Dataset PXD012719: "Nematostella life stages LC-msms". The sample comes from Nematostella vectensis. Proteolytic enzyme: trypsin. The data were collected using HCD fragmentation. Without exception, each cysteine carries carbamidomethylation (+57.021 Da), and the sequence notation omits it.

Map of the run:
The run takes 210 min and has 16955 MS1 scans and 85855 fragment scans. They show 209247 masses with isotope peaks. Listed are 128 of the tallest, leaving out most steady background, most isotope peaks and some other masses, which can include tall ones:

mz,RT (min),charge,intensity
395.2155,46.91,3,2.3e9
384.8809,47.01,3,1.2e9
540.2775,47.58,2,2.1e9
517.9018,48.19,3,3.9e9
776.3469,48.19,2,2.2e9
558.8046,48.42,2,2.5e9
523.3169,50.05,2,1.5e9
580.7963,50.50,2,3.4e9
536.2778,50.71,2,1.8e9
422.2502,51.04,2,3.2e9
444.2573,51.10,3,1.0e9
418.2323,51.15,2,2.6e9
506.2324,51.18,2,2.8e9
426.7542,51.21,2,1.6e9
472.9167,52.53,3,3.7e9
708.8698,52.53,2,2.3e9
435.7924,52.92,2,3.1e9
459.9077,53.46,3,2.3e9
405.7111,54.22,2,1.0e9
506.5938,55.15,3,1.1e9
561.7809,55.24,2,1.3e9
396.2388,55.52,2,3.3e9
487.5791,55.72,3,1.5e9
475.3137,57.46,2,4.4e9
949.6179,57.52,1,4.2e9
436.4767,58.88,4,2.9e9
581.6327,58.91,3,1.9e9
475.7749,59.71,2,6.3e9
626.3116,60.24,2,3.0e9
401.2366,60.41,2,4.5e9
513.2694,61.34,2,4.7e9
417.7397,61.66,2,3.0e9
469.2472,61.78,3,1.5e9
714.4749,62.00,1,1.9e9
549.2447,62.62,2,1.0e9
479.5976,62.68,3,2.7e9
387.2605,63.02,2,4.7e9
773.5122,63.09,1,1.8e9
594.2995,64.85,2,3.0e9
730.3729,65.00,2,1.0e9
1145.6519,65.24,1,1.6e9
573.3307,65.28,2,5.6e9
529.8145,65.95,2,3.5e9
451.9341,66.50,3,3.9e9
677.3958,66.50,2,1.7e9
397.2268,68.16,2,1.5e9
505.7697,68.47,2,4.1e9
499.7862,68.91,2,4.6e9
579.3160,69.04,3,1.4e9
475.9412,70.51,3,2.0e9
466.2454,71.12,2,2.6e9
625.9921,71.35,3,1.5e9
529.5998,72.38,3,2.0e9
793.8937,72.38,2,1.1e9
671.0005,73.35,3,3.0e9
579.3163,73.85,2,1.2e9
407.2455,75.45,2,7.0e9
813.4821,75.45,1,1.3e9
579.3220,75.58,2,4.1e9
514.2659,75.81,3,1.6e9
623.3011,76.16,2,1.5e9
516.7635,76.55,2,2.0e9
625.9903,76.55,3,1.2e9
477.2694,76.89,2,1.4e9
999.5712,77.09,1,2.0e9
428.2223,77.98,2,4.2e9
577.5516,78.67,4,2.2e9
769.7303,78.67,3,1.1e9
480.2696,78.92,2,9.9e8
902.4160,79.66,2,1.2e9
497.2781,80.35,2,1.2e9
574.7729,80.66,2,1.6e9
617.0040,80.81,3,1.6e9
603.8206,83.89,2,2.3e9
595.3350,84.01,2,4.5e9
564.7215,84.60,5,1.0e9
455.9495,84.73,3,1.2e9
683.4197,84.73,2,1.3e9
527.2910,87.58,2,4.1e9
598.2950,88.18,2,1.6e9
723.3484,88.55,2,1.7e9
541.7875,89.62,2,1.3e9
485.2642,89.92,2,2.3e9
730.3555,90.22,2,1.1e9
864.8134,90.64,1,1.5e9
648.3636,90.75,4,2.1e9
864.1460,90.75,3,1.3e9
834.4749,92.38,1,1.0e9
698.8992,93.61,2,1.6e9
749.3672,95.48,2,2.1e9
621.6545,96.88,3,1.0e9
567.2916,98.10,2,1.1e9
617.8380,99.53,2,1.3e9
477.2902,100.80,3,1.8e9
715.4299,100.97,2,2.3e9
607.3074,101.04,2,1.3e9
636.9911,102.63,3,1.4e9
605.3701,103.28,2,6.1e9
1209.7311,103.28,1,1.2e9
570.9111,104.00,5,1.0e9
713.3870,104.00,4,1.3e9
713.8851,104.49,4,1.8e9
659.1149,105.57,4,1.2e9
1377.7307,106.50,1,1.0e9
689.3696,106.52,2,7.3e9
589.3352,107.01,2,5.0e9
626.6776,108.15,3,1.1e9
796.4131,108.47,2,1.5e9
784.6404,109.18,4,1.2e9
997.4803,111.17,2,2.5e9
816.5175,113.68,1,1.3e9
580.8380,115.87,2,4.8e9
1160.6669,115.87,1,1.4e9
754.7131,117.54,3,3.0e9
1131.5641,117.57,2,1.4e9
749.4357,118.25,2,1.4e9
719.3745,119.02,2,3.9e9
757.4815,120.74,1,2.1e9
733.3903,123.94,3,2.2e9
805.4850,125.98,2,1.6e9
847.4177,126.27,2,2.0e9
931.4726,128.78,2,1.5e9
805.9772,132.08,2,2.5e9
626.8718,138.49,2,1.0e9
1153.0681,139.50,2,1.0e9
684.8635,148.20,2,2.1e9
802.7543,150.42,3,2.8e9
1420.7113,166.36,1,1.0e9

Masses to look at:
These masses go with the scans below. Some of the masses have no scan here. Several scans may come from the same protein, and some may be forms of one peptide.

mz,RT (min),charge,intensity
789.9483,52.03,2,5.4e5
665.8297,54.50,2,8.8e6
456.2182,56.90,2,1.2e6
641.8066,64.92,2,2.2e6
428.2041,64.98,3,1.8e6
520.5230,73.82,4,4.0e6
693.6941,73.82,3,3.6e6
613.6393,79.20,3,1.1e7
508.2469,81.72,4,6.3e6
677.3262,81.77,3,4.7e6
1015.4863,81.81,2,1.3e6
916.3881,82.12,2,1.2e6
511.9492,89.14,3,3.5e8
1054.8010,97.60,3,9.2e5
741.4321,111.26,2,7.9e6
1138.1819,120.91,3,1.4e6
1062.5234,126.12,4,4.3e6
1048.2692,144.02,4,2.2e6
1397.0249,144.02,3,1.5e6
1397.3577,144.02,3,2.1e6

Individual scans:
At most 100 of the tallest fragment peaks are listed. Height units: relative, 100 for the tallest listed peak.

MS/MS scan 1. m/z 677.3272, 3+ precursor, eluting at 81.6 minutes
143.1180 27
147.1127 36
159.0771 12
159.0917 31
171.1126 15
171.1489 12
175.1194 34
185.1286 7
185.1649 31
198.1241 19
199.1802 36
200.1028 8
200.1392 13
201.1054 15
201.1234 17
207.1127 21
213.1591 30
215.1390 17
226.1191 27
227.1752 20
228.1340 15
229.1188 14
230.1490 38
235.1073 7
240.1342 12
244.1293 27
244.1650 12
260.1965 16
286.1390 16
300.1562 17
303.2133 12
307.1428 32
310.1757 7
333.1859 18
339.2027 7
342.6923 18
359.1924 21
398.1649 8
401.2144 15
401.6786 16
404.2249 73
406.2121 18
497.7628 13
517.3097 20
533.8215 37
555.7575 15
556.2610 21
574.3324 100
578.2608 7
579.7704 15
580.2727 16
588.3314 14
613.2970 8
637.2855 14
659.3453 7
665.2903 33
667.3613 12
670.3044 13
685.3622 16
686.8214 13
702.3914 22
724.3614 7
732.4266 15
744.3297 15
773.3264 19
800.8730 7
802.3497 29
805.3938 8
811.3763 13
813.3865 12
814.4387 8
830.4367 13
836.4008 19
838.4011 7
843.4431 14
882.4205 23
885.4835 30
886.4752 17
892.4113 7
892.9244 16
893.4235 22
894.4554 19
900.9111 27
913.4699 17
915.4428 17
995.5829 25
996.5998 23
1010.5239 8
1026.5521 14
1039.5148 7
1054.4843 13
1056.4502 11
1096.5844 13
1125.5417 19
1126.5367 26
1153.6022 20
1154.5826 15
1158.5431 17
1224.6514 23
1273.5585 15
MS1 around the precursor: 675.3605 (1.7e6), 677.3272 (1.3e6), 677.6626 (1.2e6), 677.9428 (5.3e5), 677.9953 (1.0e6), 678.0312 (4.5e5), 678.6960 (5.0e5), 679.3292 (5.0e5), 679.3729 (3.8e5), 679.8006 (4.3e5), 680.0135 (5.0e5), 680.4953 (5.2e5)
Annotated peaks:
147.1127	y1
307.1428	y2
406.2121	y3
578.2608	y5
665.2903	y6
802.3497	y7
401.6786	y7^2
915.4428	y8
1158.5431	y10
579.7704	y10^2
1273.5585	y11
637.2855	y11^2
686.8214	y12^2
744.3297	y13^2
800.8730	y14^2
836.4008	y15^2
900.9111	y16^2
230.1490	b2
359.1924	b3
892.4113	y16-NH3^2
300.1562	ALD internal
159.0917	immonium W
580.2727	y10^2 13C
Best hit: TKEALDVDGWLHSGDVCK (high)

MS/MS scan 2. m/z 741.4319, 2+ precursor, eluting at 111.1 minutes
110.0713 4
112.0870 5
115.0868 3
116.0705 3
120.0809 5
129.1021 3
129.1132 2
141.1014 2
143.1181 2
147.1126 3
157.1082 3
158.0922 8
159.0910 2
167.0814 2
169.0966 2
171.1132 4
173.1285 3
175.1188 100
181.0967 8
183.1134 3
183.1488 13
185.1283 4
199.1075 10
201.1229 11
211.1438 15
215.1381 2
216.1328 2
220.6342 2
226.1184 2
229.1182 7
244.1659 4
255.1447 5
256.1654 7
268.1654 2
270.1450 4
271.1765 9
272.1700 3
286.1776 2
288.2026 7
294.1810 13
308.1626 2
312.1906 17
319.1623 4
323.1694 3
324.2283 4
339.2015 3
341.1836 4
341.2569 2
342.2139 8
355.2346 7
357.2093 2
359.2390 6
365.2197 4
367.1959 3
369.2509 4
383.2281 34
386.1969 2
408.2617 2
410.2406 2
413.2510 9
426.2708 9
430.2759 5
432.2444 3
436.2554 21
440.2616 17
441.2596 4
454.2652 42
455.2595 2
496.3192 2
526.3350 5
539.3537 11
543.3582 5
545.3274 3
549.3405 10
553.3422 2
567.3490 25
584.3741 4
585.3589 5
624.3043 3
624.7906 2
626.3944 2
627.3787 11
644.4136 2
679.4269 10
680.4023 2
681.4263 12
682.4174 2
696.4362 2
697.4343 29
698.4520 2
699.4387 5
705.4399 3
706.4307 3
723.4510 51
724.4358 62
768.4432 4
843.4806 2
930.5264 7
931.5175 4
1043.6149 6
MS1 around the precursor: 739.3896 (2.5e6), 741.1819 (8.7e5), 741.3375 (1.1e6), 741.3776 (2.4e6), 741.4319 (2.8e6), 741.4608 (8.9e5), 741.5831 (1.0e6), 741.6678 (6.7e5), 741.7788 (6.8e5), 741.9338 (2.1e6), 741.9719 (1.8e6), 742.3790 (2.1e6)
Annotated peaks:
147.1126	y1
319.1623	y3
432.2444	y4
545.3274	y5
843.4806	y8
930.5264	y9
1043.6149	y10
627.3787	y12^2
229.1182	b2
129.1021	y1-H2O
413.2510	y8-H2O^2
308.1626	b3-H2O
201.1229	a2
Best hit: EVPLISNAILIGDK (fairly high)

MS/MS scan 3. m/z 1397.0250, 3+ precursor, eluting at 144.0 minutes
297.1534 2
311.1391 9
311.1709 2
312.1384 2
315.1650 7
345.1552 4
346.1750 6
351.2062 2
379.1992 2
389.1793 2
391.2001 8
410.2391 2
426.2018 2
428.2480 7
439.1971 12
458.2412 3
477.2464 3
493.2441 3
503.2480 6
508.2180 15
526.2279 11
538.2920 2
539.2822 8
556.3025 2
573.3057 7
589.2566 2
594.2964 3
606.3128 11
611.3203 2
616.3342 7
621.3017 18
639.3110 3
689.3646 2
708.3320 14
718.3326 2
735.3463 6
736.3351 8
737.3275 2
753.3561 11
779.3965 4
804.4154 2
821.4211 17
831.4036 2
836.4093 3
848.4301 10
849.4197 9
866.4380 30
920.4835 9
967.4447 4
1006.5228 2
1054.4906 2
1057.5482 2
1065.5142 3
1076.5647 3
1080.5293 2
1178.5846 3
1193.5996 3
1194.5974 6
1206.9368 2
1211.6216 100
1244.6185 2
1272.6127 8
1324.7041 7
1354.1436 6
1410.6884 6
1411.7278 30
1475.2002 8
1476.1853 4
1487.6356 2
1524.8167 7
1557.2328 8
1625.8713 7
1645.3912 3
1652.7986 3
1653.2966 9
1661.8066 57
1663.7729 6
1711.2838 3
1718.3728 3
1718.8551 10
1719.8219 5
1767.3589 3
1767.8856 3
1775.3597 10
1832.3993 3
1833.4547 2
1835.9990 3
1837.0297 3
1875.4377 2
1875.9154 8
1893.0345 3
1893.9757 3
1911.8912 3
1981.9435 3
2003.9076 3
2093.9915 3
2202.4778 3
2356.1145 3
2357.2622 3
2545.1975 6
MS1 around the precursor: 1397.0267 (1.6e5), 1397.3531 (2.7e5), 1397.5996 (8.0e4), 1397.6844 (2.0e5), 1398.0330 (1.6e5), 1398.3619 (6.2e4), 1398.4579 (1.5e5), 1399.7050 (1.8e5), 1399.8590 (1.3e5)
Annotated peaks:
477.2464	y4
621.3017	y6
708.3320	y7
821.4211	y8
920.4835	y9
1057.5482	y10
1211.6216	y12
606.3128	y12^2
1324.7041	y13
1411.7278	y14
1524.8167	y15
1625.8713	y16
1835.9990	y18
1893.0345	y19
1178.5846	y23^2
1272.6127	y25^2
1354.1436	y26^2
1410.6884	y27^2
1475.2002	y28^2
1661.8066	y31^2
1775.3597	y33^2
1875.4377	y35^2
311.1391	b2
439.1971	b3
526.2279	b4
639.3110	b5
753.3561	b6
866.4380	b7
1076.5647	b9
1193.5996	y12-H2O
1194.5974	y12-NH3
1652.7986	y31-H2O^2
1653.2966	y31-NH3^2
508.2180	b4-H2O
735.3463	b6-H2O
736.3351	b6-NH3
848.4301	b7-H2O
849.4197	b7-NH3
2545.1975	b22-H2O
611.3203	a5
297.1534	SIN-H2O internal
315.1650	SIN internal
428.2480	SINI internal
503.2480	PLYE internal
616.3342	PLYEL internal
779.3965	PLYELY internal
Best hit: YFQSINIPLYELYGMSECSGPLTISIPGHVLSGSCGIK picked at isotope +1 (high)

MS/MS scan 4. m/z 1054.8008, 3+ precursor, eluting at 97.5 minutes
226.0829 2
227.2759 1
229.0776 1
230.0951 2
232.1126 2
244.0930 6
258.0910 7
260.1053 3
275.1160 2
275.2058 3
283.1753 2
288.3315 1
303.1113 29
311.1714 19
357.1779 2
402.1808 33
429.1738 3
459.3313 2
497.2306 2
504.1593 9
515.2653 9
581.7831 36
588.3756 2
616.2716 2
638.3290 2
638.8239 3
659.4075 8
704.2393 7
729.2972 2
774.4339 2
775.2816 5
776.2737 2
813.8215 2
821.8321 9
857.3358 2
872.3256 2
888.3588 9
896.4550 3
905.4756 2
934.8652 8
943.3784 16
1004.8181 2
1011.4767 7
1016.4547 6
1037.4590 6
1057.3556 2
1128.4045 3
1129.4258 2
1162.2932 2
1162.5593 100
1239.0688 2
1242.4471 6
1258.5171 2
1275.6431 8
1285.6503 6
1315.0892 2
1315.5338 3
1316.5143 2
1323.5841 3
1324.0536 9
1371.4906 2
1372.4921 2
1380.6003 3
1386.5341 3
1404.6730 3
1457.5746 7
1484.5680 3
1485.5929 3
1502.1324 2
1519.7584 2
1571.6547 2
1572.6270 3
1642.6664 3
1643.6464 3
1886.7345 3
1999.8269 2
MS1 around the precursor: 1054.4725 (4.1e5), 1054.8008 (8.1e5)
Annotated peaks: no assignments
Best hit: no peptide assigned

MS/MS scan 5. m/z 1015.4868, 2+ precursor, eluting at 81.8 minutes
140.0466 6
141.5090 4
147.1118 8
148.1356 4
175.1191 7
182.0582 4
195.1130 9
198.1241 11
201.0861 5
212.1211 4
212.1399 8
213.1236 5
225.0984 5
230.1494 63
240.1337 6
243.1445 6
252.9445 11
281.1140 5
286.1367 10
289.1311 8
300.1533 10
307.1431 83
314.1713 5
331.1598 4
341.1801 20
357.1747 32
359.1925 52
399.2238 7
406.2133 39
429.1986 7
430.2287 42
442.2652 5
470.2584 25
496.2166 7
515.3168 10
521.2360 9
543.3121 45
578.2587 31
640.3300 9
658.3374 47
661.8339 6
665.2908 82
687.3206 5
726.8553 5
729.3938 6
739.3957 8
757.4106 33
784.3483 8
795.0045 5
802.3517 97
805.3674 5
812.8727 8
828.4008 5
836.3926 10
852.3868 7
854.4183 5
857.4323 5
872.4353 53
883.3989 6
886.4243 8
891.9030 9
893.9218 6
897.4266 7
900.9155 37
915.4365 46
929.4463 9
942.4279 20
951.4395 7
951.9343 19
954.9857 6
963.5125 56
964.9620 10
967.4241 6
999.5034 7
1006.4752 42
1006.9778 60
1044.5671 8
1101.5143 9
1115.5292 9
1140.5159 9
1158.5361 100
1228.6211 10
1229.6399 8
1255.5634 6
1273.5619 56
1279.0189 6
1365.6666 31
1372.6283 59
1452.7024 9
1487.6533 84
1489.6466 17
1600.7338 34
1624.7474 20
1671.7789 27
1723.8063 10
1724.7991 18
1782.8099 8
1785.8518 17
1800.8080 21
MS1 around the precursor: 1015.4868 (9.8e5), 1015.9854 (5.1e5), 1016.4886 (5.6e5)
Same neutral mass as scan 1, in a different charge state and at about the same time. The peaks in common include scan 1's y5, y6, y7, y8, y10, y11, y15^2 and y16^2.
Annotated peaks:
147.1118	y1
307.1431	y2
406.2133	y3
521.2360	y4
578.2587	y5
665.2908	y6
802.3517	y7
915.4365	y8
1101.5143	y9
1158.5361	y10
1273.5619	y11
1372.6283	y12
1487.6533	y13
1600.7338	y14
1671.7789	y15
836.3926	y15^2
1800.8080	y16
900.9155	y16^2
964.9620	y17^2
230.1494	b2
359.1925	b3
430.2287	b4
543.3121	b5
658.3374	b6
757.4106	b7
872.4353	b8
929.4463	b9
1115.5292	b10
1228.6211	b11
1365.6666	b12
1452.7024	b13
726.8553	b13^2
1624.7474	b15
812.8727	b15^2
1723.8063	b16
942.4279	b17^2
289.1311	y2-H2O
784.3483	y7-H2O
897.4266	y8-H2O
1140.5159	y10-H2O
1255.5634	y11-H2O
1782.8099	y16-H2O
891.9030	y16-H2O^2
212.1399	b2-H2O
213.1236	b2-NH3
341.1801	b3-H2O
640.3300	b6-H2O
739.3957	b7-H2O
854.4183	b8-H2O
515.3168	a5
1006.4752	p-H2O^2
1006.9778	p-NH3^2
201.0861	EA internal
225.0984	HS internal
300.1533	ALD internal
314.1713	EAL internal
399.2238	ALDV internal
429.1986	EALD internal
442.2652	KEAL internal
1724.7991	b16 13C
Best hit: TKEALDVDGWLHSGDVCK (high)

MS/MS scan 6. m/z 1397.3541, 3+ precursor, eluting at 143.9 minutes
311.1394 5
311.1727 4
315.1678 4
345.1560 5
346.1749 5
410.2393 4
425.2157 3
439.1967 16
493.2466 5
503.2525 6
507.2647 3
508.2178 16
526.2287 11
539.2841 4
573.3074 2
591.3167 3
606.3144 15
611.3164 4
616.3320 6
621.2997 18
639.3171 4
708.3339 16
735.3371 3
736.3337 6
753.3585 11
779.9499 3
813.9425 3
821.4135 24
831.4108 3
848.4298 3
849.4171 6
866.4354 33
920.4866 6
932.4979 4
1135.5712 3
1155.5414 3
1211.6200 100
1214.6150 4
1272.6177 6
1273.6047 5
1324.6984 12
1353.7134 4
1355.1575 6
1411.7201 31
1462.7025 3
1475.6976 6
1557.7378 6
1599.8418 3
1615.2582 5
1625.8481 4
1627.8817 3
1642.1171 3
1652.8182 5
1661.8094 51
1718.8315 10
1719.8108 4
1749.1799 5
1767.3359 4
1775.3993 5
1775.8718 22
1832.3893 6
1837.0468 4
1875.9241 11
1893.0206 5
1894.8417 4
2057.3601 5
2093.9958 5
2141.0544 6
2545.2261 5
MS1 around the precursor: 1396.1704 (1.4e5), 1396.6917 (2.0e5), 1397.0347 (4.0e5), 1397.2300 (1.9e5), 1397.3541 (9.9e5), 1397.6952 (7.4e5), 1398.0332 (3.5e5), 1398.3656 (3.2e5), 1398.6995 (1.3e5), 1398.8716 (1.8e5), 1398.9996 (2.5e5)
Annotated peaks:
621.2997	y6
708.3339	y7
821.4135	y8
920.4866	y9
1211.6200	y12
606.3144	y12^2
1324.6984	y13
1411.7201	y14
1625.8481	y16
1893.0206	y19
1272.6177	y25^2
1661.8094	y31^2
1775.3993	y33^2
311.1394	b2
439.1967	b3
526.2287	b4
639.3171	b5
753.3585	b6
866.4354	b7
1652.8182	y31-H2O^2
508.2178	b4-H2O
735.3371	b6-H2O
736.3337	b6-NH3
848.4298	b7-H2O
849.4171	b7-NH3
1775.8718	b32-NH3^2
611.3164	a5
315.1678	SIN internal
503.2525	PLYE internal
616.3320	PLYEL internal
Best hit: YFQSINIPLYELYGMSECSGPLTISIPGHVLSGSCGIK picked at isotope +2 (fairly high)

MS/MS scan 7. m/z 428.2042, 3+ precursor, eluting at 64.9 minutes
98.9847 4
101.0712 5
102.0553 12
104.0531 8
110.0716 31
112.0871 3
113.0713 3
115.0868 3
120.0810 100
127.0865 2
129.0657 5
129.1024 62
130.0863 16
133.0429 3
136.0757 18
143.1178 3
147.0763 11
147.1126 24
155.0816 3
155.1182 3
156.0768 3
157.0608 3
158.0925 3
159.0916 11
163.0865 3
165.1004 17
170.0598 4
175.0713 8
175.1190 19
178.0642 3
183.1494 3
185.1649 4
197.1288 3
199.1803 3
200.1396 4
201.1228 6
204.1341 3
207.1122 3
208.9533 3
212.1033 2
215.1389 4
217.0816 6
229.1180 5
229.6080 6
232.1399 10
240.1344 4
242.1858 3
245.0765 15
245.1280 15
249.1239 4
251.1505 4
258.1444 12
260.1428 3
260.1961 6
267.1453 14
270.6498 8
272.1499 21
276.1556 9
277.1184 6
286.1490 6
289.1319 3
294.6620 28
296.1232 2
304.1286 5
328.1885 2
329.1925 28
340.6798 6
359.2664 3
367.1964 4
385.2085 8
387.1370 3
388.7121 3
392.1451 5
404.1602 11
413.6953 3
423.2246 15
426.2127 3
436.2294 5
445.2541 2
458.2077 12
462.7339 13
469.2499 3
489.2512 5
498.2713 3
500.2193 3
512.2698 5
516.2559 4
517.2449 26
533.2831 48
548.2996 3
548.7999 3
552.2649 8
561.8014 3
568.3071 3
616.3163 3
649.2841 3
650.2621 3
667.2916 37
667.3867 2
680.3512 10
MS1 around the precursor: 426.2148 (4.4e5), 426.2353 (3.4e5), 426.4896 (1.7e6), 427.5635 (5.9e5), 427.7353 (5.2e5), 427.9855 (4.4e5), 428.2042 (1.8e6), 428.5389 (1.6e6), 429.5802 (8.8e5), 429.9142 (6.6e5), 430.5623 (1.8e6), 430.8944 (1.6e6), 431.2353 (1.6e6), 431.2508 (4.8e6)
Annotated peaks:
147.1126	y1
276.1556	y2
423.2246	y3
552.2649	y4
667.2916	y5
289.1319	b2
404.1602	b3
517.2449	b4
616.3163	b5
129.1024	y1-H2O
130.0863	y1-NH3
258.1444	y2-H2O
649.2841	y5-H2O
650.2621	y5-NH3
387.1370	b3-NH3
500.2193	b4-NH3
133.0429	a1
489.2512	a4
328.1885	DLV internal
392.1451	DEF internal
102.0553	immonium E
120.0810	immonium F
Best hit: CKDLVDEFEK (high)

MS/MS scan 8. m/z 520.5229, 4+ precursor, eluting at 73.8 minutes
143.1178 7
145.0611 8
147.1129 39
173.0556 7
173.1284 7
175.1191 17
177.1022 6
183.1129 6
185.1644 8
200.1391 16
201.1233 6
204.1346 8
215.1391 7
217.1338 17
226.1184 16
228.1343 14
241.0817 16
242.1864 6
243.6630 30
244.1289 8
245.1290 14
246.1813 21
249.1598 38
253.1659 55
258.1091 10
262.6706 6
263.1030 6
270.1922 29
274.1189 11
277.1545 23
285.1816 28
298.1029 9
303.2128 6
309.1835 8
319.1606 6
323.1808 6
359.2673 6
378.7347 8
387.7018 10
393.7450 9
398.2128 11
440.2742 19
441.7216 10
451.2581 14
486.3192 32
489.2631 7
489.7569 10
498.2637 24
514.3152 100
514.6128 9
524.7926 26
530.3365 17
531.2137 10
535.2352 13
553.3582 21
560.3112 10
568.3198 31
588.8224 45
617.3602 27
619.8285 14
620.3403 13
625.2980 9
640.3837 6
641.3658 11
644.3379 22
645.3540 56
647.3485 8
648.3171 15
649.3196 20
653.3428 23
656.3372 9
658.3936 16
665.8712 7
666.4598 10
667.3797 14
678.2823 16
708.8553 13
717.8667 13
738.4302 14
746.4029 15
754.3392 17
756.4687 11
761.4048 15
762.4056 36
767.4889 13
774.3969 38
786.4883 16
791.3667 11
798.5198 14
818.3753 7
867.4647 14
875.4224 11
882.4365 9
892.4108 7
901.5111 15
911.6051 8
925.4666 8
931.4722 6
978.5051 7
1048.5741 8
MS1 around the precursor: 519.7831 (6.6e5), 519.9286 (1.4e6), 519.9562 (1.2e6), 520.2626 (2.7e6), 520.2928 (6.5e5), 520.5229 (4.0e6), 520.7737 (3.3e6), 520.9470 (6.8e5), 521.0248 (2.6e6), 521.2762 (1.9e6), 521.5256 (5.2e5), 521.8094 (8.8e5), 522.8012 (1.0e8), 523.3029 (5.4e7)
Annotated peaks:
147.1129	y1
246.1813	y2
359.2673	y3
658.3936	y6
786.4883	y7
393.7450	y7^2
901.5111	y8
451.2581	y8^2
1048.5741	y9
524.7926	y9^2
560.3112	y10^2
588.8224	y11^2
653.3428	y12^2
717.8667	y13^2
270.1922	b2
514.3152	b4
645.3540	b5
323.1808	b5^2
774.3969	b6
387.7018	b6^2
641.3658	y6-NH3
644.3379	y12-H2O^2
708.8553	y13-H2O^2
253.1659	b2-NH3
175.1191	b3-H2O^2
486.3192	a4
617.3602	a5
746.4029	a6
200.1391	NL-CO internal
217.1338	PF-CO internal
228.1343	NL internal
244.1289	DK internal
245.1290	PF internal
258.1091	EGA internal
263.1030	FD internal
Best hit: IRPFMEEGAFDKQGNLVK (high)

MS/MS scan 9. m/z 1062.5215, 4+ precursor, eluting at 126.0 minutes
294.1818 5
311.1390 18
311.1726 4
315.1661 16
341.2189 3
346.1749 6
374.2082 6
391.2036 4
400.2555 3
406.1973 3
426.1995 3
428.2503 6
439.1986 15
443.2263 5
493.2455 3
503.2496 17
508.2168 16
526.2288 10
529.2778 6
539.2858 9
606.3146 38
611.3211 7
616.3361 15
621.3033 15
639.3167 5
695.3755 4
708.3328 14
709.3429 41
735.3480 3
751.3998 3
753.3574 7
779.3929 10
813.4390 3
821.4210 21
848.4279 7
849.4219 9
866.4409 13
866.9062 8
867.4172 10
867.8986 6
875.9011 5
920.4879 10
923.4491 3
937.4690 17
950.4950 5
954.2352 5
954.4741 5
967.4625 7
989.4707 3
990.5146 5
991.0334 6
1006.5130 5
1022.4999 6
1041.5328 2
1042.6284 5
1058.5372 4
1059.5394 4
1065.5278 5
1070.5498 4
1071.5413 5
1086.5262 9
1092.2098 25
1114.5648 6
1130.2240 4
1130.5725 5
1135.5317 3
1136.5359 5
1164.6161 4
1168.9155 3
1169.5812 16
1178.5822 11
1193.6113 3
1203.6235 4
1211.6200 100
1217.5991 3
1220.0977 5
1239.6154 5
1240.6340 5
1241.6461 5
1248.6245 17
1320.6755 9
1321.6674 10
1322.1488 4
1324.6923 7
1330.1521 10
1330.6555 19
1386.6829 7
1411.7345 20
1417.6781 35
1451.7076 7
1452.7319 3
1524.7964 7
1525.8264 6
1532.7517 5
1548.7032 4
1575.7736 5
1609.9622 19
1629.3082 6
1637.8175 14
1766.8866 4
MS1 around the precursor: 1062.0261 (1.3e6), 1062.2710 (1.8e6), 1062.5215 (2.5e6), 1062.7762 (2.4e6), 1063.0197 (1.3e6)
Annotated peaks: no assignments
Best hit: unassigned

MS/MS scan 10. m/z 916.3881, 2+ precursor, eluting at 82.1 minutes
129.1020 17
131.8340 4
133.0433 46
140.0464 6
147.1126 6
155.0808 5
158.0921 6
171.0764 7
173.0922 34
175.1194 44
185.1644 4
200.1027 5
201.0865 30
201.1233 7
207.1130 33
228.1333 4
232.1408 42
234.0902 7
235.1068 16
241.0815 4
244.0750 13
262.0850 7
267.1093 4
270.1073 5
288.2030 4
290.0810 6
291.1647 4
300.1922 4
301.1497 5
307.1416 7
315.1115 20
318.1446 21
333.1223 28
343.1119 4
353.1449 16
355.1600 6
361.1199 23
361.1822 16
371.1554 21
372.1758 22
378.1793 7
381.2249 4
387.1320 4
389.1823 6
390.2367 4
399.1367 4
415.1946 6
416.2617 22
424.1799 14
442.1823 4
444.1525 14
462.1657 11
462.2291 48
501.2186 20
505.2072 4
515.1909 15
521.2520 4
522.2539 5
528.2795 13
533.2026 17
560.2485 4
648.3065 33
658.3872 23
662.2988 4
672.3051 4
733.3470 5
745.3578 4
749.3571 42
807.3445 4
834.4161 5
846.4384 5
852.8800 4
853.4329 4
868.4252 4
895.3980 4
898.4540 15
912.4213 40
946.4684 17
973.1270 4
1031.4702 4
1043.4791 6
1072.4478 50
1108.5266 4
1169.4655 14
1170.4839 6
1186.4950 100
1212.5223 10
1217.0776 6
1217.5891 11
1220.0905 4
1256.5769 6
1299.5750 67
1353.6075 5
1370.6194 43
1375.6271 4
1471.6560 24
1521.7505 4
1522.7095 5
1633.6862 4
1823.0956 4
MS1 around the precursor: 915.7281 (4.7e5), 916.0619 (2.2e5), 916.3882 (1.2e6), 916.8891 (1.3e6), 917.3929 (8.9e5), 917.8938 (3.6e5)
Annotated peaks:
175.1194	y1
232.1408	y2
361.1822	y3
462.2291	y4
648.3065	y5
749.3571	y6
912.4213	y7
1072.4478	y8
1186.4950	y9
1299.5750	y10
1370.6194	y11
1471.6560	y12
201.0865	b2
361.1199	b3
462.1657	b4
533.2026	b5
158.0921	y1-NH3
895.3980	y7-NH3
1169.4655	y9-NH3
1353.6075	y11-NH3
807.3445	y13-H2O^2
343.1119	b3-H2O
444.1525	b4-H2O
515.1909	b5-H2O
173.0922	a2
333.1223	a3
505.2072	a5
228.1333	LN internal
234.0902	CT-CO internal
244.0750	CT-H2O internal
262.0850	CT internal
290.0810	EC internal
389.1823	TWT internal
133.0433	immonium C(cam)
Best hit: AECTALNCYTWTEGR (high)

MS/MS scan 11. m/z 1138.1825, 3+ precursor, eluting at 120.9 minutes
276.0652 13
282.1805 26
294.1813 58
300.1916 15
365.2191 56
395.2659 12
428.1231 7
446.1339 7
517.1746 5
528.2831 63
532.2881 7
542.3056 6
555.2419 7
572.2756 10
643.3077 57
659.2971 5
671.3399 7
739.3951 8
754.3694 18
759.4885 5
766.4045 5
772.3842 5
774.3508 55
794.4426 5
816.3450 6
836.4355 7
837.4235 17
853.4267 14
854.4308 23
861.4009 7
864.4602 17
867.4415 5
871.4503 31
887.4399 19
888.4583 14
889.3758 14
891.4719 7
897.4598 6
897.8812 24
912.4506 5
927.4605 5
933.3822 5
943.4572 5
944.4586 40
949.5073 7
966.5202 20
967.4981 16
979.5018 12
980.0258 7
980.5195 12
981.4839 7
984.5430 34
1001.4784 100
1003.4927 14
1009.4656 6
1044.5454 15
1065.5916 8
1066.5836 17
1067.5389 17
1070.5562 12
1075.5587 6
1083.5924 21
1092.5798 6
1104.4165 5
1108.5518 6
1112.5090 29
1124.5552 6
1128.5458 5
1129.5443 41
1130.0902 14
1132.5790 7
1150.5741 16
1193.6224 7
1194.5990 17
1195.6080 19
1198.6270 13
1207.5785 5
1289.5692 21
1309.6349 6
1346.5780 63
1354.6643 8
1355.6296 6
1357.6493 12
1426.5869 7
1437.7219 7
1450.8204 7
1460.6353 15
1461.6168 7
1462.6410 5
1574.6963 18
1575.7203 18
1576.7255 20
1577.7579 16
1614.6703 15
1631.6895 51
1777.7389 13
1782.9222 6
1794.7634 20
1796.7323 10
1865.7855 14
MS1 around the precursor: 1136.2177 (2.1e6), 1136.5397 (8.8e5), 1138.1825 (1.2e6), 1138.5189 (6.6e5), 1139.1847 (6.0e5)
Annotated peaks:
294.1813	y2
365.2191	y3
528.2831	y4
643.3077	y5
774.3508	y6
887.4399	y7
944.4586	y8
1001.4784	y9
1129.5443	y10
1289.5692	y11
1346.5780	y12
1460.6353	y13
1574.6963	y14
1631.6895	y15
816.3450	y15^2
1794.7634	y16
897.8812	y16^2
1865.7855	y17
300.1916	b3
871.4503	b8
984.5430	b9
1083.5924	b10
1198.6270	b11
1112.5090	y10-NH3
1614.6703	y15-NH3
1777.7389	y16-NH3
889.3758	y16-NH3^2
282.1805	b3-H2O
395.2659	b4-H2O
739.3951	b7-H2O
853.4267	b8-H2O
854.4308	b8-NH3
966.5202	b9-H2O
967.4981	b9-NH3
1065.5916	b10-H2O
1066.5836	b10-NH3
276.0652	DC internal
Best hit: LVSLSEQNLVDCSTAYGNNGCQGGLMDYAFK picked at isotope +1 (high)

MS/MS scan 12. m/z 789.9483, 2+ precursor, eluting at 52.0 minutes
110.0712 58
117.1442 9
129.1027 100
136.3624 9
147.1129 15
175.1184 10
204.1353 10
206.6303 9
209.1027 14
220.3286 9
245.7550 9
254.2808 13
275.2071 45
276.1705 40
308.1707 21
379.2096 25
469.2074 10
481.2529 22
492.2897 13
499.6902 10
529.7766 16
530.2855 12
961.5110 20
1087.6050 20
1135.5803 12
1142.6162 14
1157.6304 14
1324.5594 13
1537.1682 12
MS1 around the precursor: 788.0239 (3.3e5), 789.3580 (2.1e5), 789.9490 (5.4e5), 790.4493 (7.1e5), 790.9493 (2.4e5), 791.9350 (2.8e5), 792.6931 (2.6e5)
Annotated peaks:
147.1129	y1
275.2071	y2
1087.6050	y9
308.1707	b3
379.2096	b4
492.2897	b5
961.5110	b9
481.2529	b9^2
529.7766	b10^2
1157.6304	b11
129.1027	y1-H2O
209.1027	HA internal
276.1705	FK internal
110.0712	immonium H
Best hit: IGHALHAFNPVFKK (high)

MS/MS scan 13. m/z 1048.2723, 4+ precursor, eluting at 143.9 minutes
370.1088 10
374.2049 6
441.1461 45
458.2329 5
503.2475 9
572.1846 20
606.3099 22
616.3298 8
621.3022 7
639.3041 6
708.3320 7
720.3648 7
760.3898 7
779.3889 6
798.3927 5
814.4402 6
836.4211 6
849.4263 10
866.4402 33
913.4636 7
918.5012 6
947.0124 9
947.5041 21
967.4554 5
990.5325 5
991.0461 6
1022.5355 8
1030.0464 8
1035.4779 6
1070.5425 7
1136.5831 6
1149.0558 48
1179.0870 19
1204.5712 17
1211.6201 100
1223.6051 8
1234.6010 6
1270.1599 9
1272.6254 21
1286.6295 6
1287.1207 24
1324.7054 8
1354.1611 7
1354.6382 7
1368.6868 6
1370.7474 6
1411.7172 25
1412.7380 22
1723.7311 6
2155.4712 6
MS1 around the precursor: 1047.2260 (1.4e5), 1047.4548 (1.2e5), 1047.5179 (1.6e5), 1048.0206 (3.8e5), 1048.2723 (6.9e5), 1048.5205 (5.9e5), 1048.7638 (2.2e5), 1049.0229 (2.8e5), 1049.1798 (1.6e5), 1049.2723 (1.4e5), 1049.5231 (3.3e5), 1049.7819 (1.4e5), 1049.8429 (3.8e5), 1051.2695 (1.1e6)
Annotated peaks:
621.3022	y6
708.3320	y7
1211.6201	y12
606.3099	y12^2
1324.7054	y13
1411.7172	y14
918.5012	y18^2
947.0124	y19^2
990.5325	y20^2
1070.5425	y21^2
1272.6254	y25^2
1354.1611	y26^2
639.3041	b5
866.4402	b7
1368.6868	b11
849.4263	b7-NH3
374.2049	PLY internal
503.2475	PLYE internal
616.3298	PLYEL internal
Best hit: YFQSINIPLYELYGMSECSGPLTISIPGHVLSGSCGIK picked at isotope +2 (fairly high)

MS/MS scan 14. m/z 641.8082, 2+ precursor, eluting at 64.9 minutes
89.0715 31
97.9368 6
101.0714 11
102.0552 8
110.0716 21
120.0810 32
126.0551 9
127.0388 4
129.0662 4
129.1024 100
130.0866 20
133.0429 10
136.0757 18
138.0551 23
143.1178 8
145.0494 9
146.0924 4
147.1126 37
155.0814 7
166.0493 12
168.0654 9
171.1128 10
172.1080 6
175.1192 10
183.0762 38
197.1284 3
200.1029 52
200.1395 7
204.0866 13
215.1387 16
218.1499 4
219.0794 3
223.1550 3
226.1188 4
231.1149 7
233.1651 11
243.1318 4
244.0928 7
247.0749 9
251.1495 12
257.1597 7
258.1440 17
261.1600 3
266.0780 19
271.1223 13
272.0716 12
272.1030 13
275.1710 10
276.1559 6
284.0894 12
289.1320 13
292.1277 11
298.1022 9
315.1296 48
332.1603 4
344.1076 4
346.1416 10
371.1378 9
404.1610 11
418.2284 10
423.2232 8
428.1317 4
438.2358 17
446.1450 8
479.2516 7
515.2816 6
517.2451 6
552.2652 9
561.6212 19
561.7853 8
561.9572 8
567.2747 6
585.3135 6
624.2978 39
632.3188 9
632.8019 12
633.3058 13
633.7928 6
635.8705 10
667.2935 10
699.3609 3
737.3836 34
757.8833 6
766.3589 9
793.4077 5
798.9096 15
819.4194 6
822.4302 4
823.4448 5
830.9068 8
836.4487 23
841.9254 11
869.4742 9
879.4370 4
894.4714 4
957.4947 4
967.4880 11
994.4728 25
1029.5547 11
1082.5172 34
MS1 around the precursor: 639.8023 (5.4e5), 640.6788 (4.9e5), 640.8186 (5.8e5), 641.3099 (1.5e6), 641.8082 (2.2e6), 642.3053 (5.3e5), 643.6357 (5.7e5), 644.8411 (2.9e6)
Same neutral mass as scan 7, at another charge and at about the same time. Shared peaks include that scan's b2, b3, b4, y1, y2, y3, y4 and y5.
Annotated peaks:
147.1126	y1
276.1559	y2
423.2232	y3
552.2652	y4
667.2935	y5
766.3589	y6
879.4370	y7
994.4728	y8
561.7853	y9^2
289.1320	b2
404.1610	b3
517.2451	b4
129.1024	y1-H2O
130.0866	y1-NH3
258.1440	y2-H2O
271.1223	b2-H2O
272.1030	b2-NH3
133.0429	a1
632.8019	p-H2O^2
102.0552	immonium E
120.0810	immonium F
633.3058	p-H2O^2 13C
Best hit: CKDLVDEFEK (fairly high)
Probable second peptide in the scan: AQDMVLGEYQK (2+, m/z 641.31): b2 200.1029, y2 275.1710, b3 315.1296, y3 438.2358, y4 567.2747, y5 624.2978, y6 737.3836, y7 836.4487, y8 967.4880, y9 1082.5172

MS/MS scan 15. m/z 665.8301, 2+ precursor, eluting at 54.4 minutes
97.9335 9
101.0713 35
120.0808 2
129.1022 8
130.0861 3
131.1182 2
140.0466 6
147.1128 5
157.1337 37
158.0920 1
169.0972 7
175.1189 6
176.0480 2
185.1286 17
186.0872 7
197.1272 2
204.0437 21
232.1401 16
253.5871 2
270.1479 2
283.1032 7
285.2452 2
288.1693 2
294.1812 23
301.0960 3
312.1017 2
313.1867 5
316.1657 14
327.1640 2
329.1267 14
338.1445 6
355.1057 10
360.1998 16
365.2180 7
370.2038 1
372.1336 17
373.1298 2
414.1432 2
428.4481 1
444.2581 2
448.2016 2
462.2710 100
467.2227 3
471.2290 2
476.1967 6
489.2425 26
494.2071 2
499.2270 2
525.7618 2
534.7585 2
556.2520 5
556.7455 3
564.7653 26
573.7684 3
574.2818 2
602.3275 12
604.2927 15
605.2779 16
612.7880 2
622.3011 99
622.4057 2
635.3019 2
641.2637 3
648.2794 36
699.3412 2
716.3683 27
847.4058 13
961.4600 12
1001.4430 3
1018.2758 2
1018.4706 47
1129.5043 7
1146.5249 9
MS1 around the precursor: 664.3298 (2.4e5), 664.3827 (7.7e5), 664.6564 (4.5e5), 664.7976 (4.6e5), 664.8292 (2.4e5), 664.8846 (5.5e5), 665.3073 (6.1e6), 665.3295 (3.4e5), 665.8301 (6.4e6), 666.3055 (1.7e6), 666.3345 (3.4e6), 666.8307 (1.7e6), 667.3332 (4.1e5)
Annotated peaks:
175.1189	y1
232.1401	y2
360.1998	y3
489.2425	y4
602.3275	y5
716.3683	y6
847.4058	y7
961.4600	y8
1018.4706	y9
1146.5249	y10
573.7684	y10^2
185.1286	b2
313.1867	b3
370.2038	b4
158.0920	y1-NH3
471.2290	y4-H2O
699.3412	y6-NH3
1001.4430	y9-NH3
1129.5043	y10-NH3
564.7653	y10-H2O^2
467.2227	b5-NH3
157.1337	a2
101.0713	immonium Q
Best hit: ALQGNMNIEQGR (high)

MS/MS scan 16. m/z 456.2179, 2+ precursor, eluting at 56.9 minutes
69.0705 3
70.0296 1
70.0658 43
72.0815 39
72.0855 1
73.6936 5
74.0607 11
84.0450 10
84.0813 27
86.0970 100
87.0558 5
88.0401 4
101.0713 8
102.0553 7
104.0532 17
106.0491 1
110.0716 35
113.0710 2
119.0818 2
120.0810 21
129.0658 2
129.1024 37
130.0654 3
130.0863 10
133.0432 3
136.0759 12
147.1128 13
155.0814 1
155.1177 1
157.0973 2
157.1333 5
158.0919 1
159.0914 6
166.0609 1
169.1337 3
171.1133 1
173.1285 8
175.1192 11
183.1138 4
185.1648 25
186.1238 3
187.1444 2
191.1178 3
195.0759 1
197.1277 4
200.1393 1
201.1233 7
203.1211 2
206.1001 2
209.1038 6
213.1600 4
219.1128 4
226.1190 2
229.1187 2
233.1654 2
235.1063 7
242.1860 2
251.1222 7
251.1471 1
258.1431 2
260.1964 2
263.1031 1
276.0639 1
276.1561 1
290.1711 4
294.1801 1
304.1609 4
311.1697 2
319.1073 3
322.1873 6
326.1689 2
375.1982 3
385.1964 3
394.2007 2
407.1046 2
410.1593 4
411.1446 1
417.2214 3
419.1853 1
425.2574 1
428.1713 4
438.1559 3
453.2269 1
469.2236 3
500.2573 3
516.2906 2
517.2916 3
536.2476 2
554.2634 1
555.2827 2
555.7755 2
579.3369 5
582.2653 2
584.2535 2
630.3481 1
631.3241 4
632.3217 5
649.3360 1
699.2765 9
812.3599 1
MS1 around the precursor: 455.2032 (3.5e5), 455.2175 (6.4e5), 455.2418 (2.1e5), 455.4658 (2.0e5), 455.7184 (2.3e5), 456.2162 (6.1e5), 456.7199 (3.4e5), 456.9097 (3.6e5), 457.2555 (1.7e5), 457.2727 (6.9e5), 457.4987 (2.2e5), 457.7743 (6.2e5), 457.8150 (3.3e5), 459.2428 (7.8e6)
Annotated peaks:
175.1192	y1
469.2236	y3
584.2535	y4
699.2765	y5
812.3599	y6
213.1600	b2
158.0919	y1-NH3
185.1648	a2
72.0815	immonium V
86.0970	immonium L/I
88.0401	immonium D
104.0532	immonium M
136.0759	immonium Y
Best hit: VIDDYMR (low)

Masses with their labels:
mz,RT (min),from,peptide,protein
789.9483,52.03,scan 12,IGHALHAFNPVFKK,Phytanoyl-CoA dioxygenase (A7S038)
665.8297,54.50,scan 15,ALQGNMNIEQGR,long-chain-fatty-acid--CoA ligase (A7SW65)
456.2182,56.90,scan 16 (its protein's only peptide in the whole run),VIDDYMR (uncertain),"Ankyrin repeat domain-containing protein (A7SRR8), if the peptide is right (rests on one peptide)"
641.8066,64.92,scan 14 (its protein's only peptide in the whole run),CKDLVDEFEK,COX assembly mitochondrial protein (A7RQG2) (rests on one peptide)
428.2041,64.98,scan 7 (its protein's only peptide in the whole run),CKDLVDEFEK,COX assembly mitochondrial protein (A7RQG2) (rests on one peptide)
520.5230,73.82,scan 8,IRPFMEEGAFDKQGNLVK,Phytanoyl-CoA dioxygenase (A7S038)
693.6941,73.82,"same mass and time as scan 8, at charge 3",IRPFMEEGAFDKQGNLVK,Phytanoyl-CoA dioxygenase (A7S038)
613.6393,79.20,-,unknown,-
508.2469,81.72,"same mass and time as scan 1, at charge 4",TKEALDVDGWLHSGDVCK,long-chain-fatty-acid--CoA ligase (A7SW65)
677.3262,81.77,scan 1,TKEALDVDGWLHSGDVCK,long-chain-fatty-acid--CoA ligase (A7SW65)
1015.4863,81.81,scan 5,TKEALDVDGWLHSGDVCK,long-chain-fatty-acid--CoA ligase (A7SW65)
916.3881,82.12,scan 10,AECTALNCYTWTEGR,Malic enzyme (A7SRZ0)
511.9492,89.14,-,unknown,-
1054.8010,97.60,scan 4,unknown,-
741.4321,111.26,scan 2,EVPLISNAILIGDK,long-chain-fatty-acid--CoA ligase (A7SW65)
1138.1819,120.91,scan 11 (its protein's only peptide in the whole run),LVSLSEQNLVDCSTAYGNNGCQGGLMDYAFK picked at isotope +1,Cathepsin L (A7SHX1) (rests on one peptide)
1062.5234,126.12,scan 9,unknown,-
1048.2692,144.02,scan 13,YFQSINIPLYELYGMSECSGPLTISIPGHVLSGSCGIK picked at isotope +2,long-chain-fatty-acid--CoA ligase (A7SW65)
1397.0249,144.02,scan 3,YFQSINIPLYELYGMSECSGPLTISIPGHVLSGSCGIK picked at isotope +1,long-chain-fatty-acid--CoA ligase (A7SW65)
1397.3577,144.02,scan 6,YFQSINIPLYELYGMSECSGPLTISIPGHVLSGSCGIK picked at isotope +2,long-chain-fatty-acid--CoA ligase (A7SW65)

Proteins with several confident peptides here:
- Scans 1, 2, 3, 5, 6, 13 and 15: 4 peptides of long-chain-fatty-acid--CoA ligase (NEMVEDRAFT_v1g231022, A7SW65). These scans cover residues 269-280, 322-359, 396-413 and 447-460 of its 555 residues.
- Scans 8 and 12: 2 peptides of Phytanoyl-CoA dioxygenase (NEMVEDRAFT_v1g164778, A7S038). These scans cover residues 72-89 and 98-111 of its 275 residues.